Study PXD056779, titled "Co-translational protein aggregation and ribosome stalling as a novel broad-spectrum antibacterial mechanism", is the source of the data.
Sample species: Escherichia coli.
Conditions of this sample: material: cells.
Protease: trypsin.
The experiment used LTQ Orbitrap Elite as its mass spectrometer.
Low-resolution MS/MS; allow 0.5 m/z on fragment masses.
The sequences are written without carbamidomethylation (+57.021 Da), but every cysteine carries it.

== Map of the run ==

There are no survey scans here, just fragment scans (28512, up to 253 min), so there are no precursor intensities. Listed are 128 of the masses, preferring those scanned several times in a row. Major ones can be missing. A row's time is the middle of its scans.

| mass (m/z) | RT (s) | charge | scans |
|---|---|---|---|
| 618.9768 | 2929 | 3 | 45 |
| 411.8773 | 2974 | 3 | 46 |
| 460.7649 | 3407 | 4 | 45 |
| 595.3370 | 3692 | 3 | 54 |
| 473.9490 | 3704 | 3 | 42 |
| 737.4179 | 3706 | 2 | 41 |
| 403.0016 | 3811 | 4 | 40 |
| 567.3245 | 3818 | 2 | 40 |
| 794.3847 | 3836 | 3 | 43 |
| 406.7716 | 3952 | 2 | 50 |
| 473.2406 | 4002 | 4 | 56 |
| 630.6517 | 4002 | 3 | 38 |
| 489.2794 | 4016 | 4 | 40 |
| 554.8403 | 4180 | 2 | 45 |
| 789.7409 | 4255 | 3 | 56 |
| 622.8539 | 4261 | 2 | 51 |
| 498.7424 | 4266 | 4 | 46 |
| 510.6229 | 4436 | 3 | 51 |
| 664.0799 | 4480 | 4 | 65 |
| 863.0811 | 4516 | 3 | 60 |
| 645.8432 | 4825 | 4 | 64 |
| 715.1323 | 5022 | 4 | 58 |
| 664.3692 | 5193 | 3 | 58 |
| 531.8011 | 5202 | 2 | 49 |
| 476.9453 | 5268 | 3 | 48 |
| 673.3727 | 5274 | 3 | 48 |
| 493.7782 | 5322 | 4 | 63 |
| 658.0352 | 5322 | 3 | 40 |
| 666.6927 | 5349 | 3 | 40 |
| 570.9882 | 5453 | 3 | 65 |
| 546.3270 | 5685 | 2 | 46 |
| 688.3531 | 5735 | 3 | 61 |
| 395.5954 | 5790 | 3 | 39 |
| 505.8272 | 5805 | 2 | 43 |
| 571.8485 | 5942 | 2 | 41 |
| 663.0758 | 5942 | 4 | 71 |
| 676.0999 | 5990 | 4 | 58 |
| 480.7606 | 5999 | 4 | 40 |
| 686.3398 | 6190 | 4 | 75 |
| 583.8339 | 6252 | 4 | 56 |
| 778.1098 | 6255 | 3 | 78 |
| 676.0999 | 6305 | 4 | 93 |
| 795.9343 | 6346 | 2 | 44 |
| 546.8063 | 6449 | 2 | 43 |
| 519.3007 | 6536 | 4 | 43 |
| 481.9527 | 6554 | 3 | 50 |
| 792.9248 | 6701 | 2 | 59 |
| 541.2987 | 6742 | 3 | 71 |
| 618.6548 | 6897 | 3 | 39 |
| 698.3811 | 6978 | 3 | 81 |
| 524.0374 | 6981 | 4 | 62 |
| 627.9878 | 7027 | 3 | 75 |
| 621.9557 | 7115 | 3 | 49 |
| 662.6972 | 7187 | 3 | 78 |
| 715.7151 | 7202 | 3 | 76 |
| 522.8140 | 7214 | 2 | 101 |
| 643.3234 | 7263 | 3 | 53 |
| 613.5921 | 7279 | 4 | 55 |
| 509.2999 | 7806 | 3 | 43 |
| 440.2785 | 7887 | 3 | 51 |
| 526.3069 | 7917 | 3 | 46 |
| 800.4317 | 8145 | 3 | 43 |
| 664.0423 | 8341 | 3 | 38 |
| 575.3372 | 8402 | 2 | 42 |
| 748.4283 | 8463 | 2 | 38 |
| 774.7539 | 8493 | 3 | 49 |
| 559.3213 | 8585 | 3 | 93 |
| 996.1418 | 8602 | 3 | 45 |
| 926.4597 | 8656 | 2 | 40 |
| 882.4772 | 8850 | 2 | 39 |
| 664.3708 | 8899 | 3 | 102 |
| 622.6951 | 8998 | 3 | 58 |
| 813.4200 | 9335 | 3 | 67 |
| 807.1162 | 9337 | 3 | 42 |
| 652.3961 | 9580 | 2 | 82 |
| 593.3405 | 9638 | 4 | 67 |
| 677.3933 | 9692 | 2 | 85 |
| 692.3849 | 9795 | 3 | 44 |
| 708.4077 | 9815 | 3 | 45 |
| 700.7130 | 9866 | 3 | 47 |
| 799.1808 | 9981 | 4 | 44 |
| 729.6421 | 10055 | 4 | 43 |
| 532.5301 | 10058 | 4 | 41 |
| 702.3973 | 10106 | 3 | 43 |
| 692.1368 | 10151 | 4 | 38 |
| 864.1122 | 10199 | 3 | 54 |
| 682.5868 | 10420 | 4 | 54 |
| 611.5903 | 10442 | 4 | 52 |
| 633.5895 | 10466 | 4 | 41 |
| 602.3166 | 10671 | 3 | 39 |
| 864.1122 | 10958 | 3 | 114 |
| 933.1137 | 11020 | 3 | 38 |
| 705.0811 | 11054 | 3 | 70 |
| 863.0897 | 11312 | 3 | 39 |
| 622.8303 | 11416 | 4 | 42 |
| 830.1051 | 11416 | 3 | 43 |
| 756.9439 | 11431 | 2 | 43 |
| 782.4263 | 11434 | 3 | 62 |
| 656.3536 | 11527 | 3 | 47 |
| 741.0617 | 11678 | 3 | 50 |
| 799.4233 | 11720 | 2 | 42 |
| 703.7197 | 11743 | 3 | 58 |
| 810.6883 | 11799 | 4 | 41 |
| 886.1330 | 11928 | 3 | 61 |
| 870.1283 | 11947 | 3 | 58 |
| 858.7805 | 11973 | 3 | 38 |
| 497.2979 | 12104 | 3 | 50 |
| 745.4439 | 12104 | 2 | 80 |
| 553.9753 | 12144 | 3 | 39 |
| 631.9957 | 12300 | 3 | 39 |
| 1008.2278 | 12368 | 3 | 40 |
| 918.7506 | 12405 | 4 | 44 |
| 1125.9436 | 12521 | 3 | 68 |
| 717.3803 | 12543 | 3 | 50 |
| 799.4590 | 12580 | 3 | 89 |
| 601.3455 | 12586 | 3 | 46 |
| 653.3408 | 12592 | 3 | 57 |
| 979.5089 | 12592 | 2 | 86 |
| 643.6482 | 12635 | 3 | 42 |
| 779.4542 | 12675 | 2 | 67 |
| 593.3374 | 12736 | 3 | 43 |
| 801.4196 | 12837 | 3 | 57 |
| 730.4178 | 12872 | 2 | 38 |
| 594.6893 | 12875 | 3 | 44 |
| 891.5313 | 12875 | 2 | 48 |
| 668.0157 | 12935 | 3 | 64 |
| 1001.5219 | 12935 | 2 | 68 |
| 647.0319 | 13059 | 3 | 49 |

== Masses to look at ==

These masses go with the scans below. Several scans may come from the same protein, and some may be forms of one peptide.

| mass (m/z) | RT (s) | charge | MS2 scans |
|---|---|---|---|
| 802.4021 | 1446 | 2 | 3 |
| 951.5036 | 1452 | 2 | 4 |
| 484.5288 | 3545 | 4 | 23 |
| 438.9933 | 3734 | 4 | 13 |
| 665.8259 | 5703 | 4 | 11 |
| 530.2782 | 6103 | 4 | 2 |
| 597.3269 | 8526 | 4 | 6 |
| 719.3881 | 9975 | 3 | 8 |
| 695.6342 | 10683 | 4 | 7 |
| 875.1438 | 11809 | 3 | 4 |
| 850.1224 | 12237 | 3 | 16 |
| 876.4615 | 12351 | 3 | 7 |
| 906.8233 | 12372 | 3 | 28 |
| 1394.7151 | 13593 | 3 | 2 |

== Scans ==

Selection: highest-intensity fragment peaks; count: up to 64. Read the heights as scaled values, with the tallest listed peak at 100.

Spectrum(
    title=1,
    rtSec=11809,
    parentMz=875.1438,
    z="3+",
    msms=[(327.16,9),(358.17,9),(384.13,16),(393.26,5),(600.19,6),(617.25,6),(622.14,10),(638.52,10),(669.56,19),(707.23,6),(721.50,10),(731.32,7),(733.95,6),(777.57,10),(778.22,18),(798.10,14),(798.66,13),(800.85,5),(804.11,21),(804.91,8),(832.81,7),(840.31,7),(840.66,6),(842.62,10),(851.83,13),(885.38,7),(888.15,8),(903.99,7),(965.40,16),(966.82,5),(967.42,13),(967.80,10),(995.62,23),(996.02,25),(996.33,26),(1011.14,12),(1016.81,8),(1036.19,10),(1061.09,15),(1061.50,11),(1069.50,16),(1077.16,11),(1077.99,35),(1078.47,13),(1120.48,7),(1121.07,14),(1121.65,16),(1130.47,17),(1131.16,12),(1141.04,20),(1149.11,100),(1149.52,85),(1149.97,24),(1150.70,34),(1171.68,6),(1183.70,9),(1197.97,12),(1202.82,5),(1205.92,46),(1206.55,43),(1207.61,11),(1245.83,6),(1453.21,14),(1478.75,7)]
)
Proposed peptide: NVLGSYGYSEIRLPIVEQTPLFK
Estimated confidence: good, 90%
Ions assigned: 1171.68 y10 | 777.57 y13^2+ | 885.38 y15^2+ | 967.42 y16^2+ | 996.02 y17^2+ | 1077.16 y18^2+ | 1121.07 y19^2+ | 1149.11 y20^2+ | 1205.92 y21^2+ | 804.11 y21^3+ | 327.16 b3 | 384.13 b4 | 1183.70 b11 | 617.25 b6-17

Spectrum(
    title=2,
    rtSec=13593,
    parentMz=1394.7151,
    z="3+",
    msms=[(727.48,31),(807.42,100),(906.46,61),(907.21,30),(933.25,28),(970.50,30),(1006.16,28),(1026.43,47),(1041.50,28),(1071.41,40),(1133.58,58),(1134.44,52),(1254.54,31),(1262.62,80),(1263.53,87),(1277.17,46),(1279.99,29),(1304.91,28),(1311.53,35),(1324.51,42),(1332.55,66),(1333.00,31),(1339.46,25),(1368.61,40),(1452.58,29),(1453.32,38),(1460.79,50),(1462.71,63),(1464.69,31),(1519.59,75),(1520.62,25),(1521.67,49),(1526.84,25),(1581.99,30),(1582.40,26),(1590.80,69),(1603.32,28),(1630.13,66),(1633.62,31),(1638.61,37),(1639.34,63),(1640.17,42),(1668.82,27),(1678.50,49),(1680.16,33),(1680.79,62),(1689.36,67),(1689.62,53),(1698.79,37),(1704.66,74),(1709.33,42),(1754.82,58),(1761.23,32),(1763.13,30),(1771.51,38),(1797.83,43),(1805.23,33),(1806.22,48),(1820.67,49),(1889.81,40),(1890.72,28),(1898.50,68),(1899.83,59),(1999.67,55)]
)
Proposed peptide: LFNDDYFQPLRDELAVVAEELNAGSIEQVVYAWVLR
Estimated confidence: good, 90%
Ions assigned: 807.42 y6 | 906.46 y7 | 1133.58 y9 | 1262.62 y10 | 1462.71 y12 | 1590.80 y14 | 1521.67 y27^2+ | 1332.55 b23^2+ | 1460.79 b26^2+ | 1638.61 b29^2+ | 1805.23 b32^2+ | 1898.50 b33^2+ | 1041.50 y28-18^3+ or y28-17^3+ | 1134.44 y9 M+1

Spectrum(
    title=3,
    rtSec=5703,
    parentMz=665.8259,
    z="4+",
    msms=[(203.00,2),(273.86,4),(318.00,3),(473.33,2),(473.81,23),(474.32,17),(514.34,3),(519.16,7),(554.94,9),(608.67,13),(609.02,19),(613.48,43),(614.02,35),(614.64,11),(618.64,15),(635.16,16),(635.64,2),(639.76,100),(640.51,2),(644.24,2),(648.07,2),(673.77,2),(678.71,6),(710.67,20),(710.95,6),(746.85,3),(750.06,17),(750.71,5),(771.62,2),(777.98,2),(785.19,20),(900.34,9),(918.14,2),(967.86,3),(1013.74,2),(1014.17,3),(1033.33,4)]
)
Proposed peptide: no peptide assigned

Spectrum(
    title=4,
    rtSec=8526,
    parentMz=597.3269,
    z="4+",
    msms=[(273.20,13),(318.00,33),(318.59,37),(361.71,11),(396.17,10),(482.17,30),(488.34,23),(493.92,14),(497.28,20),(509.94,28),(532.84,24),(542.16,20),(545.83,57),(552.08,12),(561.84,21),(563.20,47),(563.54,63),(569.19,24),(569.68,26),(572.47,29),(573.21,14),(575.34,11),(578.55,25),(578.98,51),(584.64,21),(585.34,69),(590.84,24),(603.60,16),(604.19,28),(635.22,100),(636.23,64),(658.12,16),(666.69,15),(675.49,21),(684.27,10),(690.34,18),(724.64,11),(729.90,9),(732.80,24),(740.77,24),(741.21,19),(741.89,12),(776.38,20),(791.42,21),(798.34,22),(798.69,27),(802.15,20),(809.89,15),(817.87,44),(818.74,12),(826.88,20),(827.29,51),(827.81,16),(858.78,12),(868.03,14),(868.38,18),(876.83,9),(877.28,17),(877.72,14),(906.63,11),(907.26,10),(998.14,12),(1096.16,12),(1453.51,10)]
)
Proposed peptide: EAGLKPGKDILTGSIDGVPDIYK
Estimated confidence: good, 90%
Ions assigned: 635.22 y5 | 791.42 y7 | 906.63 y8 | 578.98 y16^3+ | 561.84 b11^2+ | 684.27 b14^2+ | 741.21 b15^2+ | 798.69 b16^2+ | 532.84 b16^3+ | 827.29 b17^2+ | 876.83 b18^2+ | 482.17 b5-17 | 603.60 b12-18^2+ | 675.49 b14-18^2+ | 817.87 b17-18^2+

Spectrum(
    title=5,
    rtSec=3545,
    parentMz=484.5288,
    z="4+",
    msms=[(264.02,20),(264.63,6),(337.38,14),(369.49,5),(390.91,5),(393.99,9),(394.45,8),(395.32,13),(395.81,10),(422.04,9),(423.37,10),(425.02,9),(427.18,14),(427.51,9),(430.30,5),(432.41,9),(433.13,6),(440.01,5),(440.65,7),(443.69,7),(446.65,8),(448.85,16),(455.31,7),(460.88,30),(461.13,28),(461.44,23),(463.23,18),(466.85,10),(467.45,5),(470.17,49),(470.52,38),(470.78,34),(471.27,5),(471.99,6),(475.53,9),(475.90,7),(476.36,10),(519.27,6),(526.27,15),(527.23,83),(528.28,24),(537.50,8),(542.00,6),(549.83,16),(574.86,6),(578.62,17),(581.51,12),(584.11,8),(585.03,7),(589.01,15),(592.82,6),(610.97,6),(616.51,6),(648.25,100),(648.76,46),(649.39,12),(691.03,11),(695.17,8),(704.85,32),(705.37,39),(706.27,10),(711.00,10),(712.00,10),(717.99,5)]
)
Proposed peptide: IRTPSYAHLQQIPAAIR
Estimated confidence: firm, 99%
Ions assigned: 430.30 y4 | 527.23 y5 | 448.85 y8^2+ | 691.03 y12^2+ | 395.32 b7^2+ | 648.25 b11^2+ | 705.37 b12^2+ | 470.52 b12^3+ | 528.28 y5 M+1

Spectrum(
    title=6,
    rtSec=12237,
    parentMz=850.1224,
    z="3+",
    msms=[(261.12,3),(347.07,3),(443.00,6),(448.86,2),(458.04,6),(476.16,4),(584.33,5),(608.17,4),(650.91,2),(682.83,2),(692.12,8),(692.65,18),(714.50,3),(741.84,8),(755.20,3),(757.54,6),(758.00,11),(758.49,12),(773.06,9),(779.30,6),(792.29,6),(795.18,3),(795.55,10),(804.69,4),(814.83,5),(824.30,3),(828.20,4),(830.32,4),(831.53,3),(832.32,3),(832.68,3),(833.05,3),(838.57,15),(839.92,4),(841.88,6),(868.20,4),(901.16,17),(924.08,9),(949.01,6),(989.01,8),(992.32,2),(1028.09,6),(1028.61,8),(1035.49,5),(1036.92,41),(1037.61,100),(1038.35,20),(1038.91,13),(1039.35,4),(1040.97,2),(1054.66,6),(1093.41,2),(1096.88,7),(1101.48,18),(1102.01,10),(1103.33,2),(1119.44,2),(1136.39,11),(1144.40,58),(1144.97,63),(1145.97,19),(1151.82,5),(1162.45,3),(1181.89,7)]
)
Proposed peptide: FLSQPFFVAEVFTGSPGKYVSLK
Estimated confidence: firm, 99%
Ions assigned: 1035.49 y10 | 692.12 y13^2+ | 989.01 y18^2+ | 1036.92 y19^2+ | 1144.40 y21^2+ | 261.12 b2 | 476.16 b4 | 1037.61 b9 | 1102.01 b20^2+

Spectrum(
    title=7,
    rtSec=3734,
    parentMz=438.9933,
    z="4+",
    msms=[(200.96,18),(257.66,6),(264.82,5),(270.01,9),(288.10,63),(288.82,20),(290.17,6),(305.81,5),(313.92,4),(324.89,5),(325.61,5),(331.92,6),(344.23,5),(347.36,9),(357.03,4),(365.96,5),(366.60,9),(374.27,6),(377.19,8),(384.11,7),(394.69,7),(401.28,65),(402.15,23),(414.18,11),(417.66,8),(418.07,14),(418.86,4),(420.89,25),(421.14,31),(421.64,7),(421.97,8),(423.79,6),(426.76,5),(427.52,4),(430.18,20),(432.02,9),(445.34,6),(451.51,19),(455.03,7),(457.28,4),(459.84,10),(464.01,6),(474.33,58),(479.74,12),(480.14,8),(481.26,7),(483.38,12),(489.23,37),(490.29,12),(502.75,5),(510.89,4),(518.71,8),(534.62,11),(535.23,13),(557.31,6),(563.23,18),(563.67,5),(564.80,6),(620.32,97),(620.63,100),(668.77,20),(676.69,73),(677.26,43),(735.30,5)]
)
Proposed peptide: GFHVERDQVGNILIR
Estimated confidence: good, 90%
Ions assigned: 288.10 y2 | 401.28 y3 | 421.14 b7^2+ | 535.23 b9^2+ | 563.23 b10^2+ | 620.63 b11^2+ | 414.18 b11^3+ | 676.69 b12^2+ | 489.23 b13^3+ | 402.15 y3 M+1

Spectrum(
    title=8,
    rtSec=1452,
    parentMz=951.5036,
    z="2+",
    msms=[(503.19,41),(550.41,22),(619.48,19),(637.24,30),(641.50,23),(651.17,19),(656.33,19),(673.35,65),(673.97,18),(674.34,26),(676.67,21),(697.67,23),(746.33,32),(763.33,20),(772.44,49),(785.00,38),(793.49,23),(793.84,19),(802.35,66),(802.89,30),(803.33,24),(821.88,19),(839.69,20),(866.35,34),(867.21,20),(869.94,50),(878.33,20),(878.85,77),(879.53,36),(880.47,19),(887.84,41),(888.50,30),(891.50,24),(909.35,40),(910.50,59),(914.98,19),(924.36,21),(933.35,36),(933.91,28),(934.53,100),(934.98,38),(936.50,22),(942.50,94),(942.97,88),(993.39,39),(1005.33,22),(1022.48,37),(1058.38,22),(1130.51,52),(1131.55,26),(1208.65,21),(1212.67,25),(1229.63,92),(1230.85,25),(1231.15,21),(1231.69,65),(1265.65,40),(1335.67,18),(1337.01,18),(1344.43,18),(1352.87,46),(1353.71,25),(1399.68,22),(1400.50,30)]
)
Proposed peptide: GLKGGHSGGEIHVGLGNANK
Estimated confidence: firm, 99%
Ions assigned: 503.19 y5 | 673.35 y7 | 772.44 y8 | 909.35 y9 | 1022.48 y10 | 1208.65 y12 | 1265.65 y13 | 802.35 y17^2+ | 866.35 y18^2+ | 550.41 b6 | 637.24 b7 | 993.39 b11 | 1130.51 b12 | 1229.63 b13 | 1399.68 b15 | 656.33 y7-17 | 891.50 y9-18 | 1335.67 y14-17 | 1212.67 b13-17 | 942.50 precursor-18^2+ | 1131.55 b12 M+1

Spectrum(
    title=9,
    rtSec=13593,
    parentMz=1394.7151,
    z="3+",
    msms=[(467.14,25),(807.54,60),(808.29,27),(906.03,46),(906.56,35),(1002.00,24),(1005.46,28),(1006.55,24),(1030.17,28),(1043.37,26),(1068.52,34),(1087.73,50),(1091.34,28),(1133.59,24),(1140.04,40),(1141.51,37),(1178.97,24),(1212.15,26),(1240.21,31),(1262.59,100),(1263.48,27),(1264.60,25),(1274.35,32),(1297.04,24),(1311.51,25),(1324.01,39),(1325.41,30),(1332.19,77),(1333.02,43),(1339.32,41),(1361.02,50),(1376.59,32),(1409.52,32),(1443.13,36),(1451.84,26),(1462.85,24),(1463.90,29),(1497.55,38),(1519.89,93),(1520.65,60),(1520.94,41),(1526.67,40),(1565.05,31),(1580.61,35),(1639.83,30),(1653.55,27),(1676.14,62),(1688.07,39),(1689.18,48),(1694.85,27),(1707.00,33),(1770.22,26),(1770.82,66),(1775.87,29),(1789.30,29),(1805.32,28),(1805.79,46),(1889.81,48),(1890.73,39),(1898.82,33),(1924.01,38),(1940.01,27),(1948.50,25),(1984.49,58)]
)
Same precursor as scan 2 and at about the same time. Recurring here: that scan's b23^2+, b33^2+, y6, y7, y9, y10 and y12.
Proposed peptide: LFNDDYFQPLRDELAVVAEELNAGSIEQVVYAWVLR
Estimated confidence: good, 90%
Ions assigned: 807.54 y6 | 906.56 y7 | 1005.46 y8 | 1133.59 y9 | 1262.59 y10 | 1462.85 y12 | 1519.89 y13 | 1789.30 y31^2+ | 1043.37 b8 | 1409.52 b11 | 1653.55 b13 | 1297.04 b22^2+ | 1332.19 b23^2+ | 1361.02 b24^2+ | 1688.07 b30^2+ | 1770.22 b31^2+ | 1805.79 b32^2+ | 1898.82 b33^2+ | 1451.84 b26-18^2+ | 1263.48 y10 M+1

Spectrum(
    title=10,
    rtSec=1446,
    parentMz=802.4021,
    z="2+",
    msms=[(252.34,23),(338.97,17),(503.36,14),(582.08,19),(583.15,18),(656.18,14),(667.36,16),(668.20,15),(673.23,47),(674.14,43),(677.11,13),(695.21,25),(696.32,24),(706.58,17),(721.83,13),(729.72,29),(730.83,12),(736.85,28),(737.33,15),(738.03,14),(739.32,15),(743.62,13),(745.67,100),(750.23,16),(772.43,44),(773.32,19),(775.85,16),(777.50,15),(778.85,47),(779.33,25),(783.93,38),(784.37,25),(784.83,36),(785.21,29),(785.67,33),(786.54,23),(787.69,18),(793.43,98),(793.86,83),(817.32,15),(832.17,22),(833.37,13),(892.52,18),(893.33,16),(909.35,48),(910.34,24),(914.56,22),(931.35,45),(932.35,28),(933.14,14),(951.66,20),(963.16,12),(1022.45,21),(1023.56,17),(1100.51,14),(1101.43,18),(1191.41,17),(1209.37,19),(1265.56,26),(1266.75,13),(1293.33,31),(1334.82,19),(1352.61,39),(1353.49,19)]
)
Compared with scan 8, the neutral mass is about 298.20 Da lighter. Recurring here: scan 8's y7, y8, y9, y10 and y13. Shifted by that mass: that scan's b7 to 338.97 (b4 here), b11 to 695.21 (b8 here), b12 to 832.17 (b9 here), b13 to 931.35 (b10 here), b15 to 1101.43 (b12 here).
Proposed peptide: GGHSGGEIHVGLGNANK
Estimated confidence: firm, 99%
Ions assigned: 673.23 y7 | 772.43 y8 | 909.35 y9 | 1022.45 y10 | 1265.56 y13 | 1352.61 y14 | 745.67 y15^2+ | 338.97 b4 | 582.08 b7 | 695.21 b8 | 832.17 b9 | 931.35 b10 | 1101.43 b12 | 793.43 precursor-18^2+ | 773.32 y8 M+1 | 833.37 b9 M+1 | 910.34 y9 M+1 | 932.35 b10 M+1 | 1023.56 y10 M+1 | 1266.75 y13 M+1 | 1353.49 y14 M+1

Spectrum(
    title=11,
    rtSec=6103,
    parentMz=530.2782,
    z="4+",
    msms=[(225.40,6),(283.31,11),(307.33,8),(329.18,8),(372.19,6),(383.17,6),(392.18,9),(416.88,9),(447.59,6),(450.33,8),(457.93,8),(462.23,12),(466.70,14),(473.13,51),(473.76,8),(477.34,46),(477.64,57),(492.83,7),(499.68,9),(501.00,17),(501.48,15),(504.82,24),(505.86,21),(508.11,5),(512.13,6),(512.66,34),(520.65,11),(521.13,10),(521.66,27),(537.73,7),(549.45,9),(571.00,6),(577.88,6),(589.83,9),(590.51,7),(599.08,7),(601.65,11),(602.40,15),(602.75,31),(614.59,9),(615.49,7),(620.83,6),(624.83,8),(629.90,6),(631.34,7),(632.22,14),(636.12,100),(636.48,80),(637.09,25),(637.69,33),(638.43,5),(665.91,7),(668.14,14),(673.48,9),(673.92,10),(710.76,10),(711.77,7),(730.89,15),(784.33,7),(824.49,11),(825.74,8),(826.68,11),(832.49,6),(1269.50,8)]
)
Proposed peptide: VLTCGQWGERVPGLDFKR
Estimated confidence: firm, 99%
Ions assigned: 450.33 y3 | 283.31 y4^2+ | 832.49 y7 | 416.88 y7^2+ | 730.89 y12^2+ | 602.75 y15^3+ | 636.12 y16^3+ | 673.92 y17^3+ | 631.34 a6

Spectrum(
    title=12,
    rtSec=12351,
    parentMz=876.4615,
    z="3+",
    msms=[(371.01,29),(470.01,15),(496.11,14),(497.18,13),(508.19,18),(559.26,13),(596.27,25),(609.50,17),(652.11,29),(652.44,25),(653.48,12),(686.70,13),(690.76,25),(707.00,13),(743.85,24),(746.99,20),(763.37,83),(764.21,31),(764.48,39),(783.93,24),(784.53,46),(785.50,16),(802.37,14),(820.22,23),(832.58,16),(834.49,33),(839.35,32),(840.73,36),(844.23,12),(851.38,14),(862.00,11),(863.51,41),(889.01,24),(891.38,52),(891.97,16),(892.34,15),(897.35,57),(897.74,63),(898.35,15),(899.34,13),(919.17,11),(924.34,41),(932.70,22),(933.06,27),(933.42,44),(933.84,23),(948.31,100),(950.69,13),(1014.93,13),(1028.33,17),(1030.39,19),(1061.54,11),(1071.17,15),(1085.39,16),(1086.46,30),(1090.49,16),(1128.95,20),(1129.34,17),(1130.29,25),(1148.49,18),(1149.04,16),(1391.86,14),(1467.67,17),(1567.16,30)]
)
Proposed peptide: EGDSIGAKVTVVASGVPAGLGEPVFDR
Estimated confidence: good, 90%
Ions assigned: 690.76 y21^3+ | 559.26 b6 | 686.70 b15^2+ | 784.53 b17^2+ | 820.22 b18^2+ | 933.42 b21^2+ | 802.37 y7-17 | 839.35 b9-18 or b19-18^2+

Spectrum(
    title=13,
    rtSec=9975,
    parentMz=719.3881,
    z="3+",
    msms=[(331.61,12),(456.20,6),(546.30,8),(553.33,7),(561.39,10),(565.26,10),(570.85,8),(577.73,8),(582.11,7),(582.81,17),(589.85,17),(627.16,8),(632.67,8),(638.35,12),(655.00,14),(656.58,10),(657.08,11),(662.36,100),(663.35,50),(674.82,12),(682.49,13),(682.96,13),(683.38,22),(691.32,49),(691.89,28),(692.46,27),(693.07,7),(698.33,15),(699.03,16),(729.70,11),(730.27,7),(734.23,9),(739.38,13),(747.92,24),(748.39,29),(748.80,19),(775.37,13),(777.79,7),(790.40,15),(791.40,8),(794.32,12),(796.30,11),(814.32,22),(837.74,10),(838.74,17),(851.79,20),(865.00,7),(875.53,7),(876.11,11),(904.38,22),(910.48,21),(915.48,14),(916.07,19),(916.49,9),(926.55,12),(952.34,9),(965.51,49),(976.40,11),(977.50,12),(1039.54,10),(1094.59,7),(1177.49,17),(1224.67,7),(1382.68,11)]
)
Proposed peptide: LNVENPKLWSAEIPNLYR
Estimated confidence: tentative, 50%
Other possibilities: LNVENPKLWSAEIPNIYR [tentative, 50%]
I/L variants: identical fragment masses.
Ions assigned under the best match: 565.26 y4 | 662.36 y5 | 775.37 y6 | 904.38 y7 | 794.32 y13^2+ | 915.48 y15^2+ | 965.51 y16^2+ | 456.20 b4 | 1094.59 b9 | 627.16 b11^2+ | 691.32 b12^2+ | 748.39 b13^2+ | 796.30 b14^2+ | 910.48 b16^2+ | 553.33 b5-17 | 682.49 b12-18^2+ | 663.35 y5 M+1

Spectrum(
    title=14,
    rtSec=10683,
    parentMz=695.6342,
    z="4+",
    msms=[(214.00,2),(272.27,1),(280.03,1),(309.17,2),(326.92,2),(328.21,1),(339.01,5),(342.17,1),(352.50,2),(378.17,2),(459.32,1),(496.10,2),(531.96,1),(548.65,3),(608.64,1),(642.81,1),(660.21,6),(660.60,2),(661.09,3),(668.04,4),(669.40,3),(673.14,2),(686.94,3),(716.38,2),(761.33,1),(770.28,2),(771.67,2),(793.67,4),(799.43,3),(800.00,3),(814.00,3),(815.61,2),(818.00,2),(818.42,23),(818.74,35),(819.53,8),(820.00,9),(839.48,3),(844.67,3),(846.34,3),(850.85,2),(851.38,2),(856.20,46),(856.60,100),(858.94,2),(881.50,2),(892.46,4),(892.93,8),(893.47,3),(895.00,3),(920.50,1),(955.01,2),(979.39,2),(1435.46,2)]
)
Proposed peptide: NVLGSYGYSEIRLPIVEQTPLFKR
Estimated confidence: good, 90%
Ions assigned: 660.60 y5 | 716.38 y18^3+ | 818.74 y21^3+ | 856.60 y22^3+ | 214.00 b2 | 309.17 b3-18

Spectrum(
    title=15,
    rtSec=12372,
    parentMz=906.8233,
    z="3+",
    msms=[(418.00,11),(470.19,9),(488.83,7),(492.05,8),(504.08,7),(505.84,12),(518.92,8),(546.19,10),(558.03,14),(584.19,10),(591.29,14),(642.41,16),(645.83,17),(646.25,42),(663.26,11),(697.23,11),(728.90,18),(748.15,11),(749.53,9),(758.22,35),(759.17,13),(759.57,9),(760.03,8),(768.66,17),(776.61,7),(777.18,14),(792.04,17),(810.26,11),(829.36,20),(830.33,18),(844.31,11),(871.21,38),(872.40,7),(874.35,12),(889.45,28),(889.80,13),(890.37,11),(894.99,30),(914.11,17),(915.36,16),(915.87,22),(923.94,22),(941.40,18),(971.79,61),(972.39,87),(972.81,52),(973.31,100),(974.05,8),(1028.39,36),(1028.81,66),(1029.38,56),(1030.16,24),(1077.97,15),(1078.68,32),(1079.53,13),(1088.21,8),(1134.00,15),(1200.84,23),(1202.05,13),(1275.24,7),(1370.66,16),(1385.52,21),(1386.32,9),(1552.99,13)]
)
Proposed peptide: ATFDEVILPIYAPAEFIPVKGQGSR
Estimated confidence: good, 90%
Ions assigned: 504.08 y5 | 941.40 y9 | 1385.52 y13 | 728.90 y14^2+ | 915.87 y17^2+ | 972.39 y18^2+ | 1028.81 y19^2+ | 1077.97 y20^2+ | 663.26 b6 | 889.80 b16^2+ | 546.19 b5-18 | 758.22 b7-18 | 871.21 b8-18 | 810.26 y15^2+ or y8-18 | 759.17 b7-18 M+1 | 872.40 b8-18 M+1

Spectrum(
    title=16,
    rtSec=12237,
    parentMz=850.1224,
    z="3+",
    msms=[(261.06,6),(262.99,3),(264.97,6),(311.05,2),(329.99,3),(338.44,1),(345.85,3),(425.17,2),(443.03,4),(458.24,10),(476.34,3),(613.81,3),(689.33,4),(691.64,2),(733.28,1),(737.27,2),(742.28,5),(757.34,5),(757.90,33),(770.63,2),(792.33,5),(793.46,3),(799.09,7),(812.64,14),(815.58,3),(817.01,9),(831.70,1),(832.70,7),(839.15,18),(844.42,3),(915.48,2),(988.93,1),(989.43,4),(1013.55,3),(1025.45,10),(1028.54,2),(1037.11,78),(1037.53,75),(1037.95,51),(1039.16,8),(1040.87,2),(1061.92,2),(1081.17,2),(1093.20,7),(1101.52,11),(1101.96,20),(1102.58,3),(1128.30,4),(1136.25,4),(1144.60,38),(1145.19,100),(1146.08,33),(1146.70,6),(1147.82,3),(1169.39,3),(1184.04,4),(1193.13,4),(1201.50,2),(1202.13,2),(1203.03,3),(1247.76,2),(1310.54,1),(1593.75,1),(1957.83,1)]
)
Same precursor as scan 6 and at about the same time. The peaks in common include that scan's b2, b4, b9, b20^2+, y19^2+ and y21^2+.
Proposed peptide: FLSQPFFVAEVFTGSPGKYVSLK
Estimated confidence: firm, 99%
Ions assigned: 737.27 y6 | 1037.11 y19^2+ | 1144.60 y21^2+ | 261.06 b2 | 476.34 b4 | 1037.53 b9 | 757.34 b13^2+ | 1101.96 b20^2+ | 1145.19 b21^2+ | 458.24 b4-18 | 844.42 precursor-18^3+

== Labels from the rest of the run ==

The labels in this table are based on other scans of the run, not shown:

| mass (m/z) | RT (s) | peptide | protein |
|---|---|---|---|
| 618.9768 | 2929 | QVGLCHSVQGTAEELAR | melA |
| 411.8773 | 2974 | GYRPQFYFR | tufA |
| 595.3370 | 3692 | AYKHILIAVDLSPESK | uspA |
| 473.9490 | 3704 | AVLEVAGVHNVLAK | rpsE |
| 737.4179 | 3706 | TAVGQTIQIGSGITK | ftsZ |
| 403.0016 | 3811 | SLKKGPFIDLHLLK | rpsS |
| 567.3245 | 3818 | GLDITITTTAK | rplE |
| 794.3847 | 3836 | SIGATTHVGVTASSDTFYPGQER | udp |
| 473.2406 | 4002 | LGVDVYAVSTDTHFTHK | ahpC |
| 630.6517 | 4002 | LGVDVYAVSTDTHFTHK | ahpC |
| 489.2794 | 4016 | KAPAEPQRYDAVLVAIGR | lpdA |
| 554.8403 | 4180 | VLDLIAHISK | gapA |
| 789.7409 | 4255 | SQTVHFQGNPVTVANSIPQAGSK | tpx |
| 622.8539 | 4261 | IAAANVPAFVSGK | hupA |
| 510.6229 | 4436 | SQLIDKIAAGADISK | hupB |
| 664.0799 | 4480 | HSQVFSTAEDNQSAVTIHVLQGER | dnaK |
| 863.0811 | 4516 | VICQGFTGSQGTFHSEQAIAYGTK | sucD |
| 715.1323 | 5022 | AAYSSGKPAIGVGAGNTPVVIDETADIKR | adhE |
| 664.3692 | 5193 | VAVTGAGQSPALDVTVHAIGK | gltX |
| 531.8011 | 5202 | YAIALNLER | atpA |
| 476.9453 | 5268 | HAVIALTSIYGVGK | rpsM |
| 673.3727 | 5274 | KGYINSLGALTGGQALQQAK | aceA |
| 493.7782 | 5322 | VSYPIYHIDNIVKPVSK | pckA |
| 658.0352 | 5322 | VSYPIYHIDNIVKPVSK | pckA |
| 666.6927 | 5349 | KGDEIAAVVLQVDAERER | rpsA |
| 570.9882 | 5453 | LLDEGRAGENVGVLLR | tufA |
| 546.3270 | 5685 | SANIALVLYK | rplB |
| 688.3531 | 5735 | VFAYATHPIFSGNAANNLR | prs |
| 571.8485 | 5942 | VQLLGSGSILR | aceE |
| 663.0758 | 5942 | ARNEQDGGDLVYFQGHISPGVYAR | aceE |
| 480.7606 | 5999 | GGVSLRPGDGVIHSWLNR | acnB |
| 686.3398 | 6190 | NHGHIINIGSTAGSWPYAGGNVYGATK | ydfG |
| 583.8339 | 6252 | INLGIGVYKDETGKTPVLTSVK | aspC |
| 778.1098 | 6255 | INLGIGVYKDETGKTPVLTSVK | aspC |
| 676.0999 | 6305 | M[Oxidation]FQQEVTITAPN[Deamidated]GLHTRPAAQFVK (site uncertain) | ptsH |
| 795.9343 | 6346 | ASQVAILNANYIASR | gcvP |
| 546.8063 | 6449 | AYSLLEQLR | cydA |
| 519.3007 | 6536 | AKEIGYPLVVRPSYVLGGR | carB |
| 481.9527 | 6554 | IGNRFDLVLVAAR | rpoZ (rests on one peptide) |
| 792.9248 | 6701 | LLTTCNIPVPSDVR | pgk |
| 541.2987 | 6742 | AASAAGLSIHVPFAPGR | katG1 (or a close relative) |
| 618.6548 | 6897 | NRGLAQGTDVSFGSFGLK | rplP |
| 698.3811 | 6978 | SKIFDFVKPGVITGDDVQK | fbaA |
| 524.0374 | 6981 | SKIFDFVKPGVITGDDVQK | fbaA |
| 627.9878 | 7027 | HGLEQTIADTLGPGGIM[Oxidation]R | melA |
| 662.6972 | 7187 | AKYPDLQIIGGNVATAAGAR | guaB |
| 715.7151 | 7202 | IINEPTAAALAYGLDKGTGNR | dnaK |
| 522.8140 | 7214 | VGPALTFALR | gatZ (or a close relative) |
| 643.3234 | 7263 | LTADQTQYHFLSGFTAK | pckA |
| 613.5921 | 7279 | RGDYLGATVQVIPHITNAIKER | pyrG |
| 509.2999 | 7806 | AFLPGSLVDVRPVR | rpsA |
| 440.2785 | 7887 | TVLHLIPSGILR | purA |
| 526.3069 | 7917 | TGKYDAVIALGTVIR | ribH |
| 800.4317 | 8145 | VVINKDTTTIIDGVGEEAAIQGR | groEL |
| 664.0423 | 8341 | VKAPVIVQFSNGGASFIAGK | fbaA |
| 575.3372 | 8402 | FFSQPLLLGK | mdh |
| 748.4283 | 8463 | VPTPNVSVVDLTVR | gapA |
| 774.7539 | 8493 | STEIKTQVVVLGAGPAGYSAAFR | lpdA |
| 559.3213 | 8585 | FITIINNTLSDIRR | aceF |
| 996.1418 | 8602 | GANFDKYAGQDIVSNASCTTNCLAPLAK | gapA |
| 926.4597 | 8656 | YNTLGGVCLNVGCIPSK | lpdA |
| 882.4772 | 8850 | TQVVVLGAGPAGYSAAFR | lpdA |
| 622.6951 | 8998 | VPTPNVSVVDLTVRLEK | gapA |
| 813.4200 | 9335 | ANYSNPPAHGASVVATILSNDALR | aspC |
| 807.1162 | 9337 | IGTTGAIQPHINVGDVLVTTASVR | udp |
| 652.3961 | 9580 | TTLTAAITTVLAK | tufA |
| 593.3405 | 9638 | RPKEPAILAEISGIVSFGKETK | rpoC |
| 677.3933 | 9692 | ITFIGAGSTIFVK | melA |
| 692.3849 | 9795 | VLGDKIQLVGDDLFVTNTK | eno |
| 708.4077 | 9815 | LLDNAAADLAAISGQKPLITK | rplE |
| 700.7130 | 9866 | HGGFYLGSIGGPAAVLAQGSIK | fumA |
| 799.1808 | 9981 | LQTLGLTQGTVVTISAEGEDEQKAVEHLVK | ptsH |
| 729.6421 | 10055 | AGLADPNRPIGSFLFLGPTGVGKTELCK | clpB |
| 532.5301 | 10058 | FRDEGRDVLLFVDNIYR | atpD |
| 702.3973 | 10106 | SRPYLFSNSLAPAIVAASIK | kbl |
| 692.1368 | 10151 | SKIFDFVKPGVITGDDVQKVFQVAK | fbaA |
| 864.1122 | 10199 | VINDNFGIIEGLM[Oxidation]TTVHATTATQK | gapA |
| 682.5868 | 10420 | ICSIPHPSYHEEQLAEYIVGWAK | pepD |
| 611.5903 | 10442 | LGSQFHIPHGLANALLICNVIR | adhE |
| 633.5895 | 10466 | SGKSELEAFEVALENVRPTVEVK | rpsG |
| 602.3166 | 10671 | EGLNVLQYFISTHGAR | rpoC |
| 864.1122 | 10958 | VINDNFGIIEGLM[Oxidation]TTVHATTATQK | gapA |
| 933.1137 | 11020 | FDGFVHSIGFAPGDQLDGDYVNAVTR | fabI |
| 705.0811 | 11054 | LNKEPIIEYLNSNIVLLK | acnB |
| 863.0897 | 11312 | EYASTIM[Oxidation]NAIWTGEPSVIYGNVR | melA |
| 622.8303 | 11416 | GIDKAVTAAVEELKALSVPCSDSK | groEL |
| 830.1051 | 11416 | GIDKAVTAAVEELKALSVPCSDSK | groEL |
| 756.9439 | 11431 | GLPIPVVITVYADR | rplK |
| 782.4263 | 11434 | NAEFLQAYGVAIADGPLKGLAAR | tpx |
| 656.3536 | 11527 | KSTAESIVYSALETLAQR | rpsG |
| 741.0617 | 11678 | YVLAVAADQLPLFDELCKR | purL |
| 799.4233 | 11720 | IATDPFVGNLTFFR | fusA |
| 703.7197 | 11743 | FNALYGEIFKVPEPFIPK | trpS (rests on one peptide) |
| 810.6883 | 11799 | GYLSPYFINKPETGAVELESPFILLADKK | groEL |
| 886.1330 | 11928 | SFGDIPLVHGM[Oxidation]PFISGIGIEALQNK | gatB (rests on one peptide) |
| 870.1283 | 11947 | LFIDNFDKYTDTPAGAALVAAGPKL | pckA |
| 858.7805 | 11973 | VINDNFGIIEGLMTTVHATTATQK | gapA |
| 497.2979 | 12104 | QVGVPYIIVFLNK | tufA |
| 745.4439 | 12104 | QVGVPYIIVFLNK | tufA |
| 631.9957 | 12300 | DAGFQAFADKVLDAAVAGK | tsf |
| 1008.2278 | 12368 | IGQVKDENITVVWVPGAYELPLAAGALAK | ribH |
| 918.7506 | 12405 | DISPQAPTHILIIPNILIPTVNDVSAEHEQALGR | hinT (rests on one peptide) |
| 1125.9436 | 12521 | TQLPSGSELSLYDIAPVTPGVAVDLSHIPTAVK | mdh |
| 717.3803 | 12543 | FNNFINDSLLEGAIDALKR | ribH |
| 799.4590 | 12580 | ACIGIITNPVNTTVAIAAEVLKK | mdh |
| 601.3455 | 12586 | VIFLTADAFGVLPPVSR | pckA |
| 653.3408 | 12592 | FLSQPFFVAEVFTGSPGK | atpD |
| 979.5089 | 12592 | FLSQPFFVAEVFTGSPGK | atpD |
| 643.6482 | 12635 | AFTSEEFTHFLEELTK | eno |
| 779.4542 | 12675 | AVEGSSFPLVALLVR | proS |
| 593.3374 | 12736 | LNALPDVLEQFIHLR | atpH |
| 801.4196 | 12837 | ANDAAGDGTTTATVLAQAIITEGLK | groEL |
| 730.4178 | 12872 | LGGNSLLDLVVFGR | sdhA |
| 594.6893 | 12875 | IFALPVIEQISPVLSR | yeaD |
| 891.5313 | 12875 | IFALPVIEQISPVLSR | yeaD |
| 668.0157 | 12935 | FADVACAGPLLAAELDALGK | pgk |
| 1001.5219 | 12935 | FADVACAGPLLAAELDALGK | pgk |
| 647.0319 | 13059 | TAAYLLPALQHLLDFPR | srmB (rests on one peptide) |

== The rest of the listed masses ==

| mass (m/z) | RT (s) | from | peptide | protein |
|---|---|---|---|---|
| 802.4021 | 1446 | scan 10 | GGHSGGEIHVGLGNANK | pepD |
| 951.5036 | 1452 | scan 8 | GLKGGHSGGEIHVGLGNANK | pepD |
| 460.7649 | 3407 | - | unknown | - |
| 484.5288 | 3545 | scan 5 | IRTPSYAHLQQIPAAIR | nuoC |
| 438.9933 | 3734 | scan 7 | GFHVERDQVGNILIR | pepD |
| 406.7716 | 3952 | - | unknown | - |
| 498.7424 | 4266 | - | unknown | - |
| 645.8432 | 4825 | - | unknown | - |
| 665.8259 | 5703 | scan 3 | unknown | - |
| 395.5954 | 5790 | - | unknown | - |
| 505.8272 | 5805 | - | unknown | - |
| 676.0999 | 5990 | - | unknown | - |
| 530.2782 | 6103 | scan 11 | VLTCGQWGERVPGLDFKR | purH |
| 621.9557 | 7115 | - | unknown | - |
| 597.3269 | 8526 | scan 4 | EAGLKPGKDILTGSIDGVPDIYK | ytfQ |
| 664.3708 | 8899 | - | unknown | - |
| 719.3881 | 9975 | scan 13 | LNVENPKLWSAEIPNLYR (I or L uncertain) | lacZ |
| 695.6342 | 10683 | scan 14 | NVLGSYGYSEIRLPIVEQTPLFKR | hisS |
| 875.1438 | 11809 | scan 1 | NVLGSYGYSEIRLPIVEQTPLFK | hisS |
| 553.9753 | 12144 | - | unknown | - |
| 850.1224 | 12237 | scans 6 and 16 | FLSQPFFVAEVFTGSPGKYVSLK | atpD |
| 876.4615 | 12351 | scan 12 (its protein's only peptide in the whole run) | EGDSIGAKVTVVASGVPAGLGEPVFDR | aroC (rests on one peptide) |
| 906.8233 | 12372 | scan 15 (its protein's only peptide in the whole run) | ATFDEVILPIYAPAEFIPVKGQGSR | argD (rests on one peptide) |
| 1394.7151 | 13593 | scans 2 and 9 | LFNDDYFQPLRDELAVVAEELNAGSIEQVVYAWVLR | ydhF |

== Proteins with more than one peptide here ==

- Scans 1 and 14: 2 peptides of Histidine--tRNA ligase (hisS, P60908). These scans cover residues 31-54 of its 424 residues.
- Scans 7, 8 and 10: 3 peptides of Cytosol non-specific dipeptidase (pepD, P15288). These scans cover residues 44-58 and 210-229 of its 485 residues.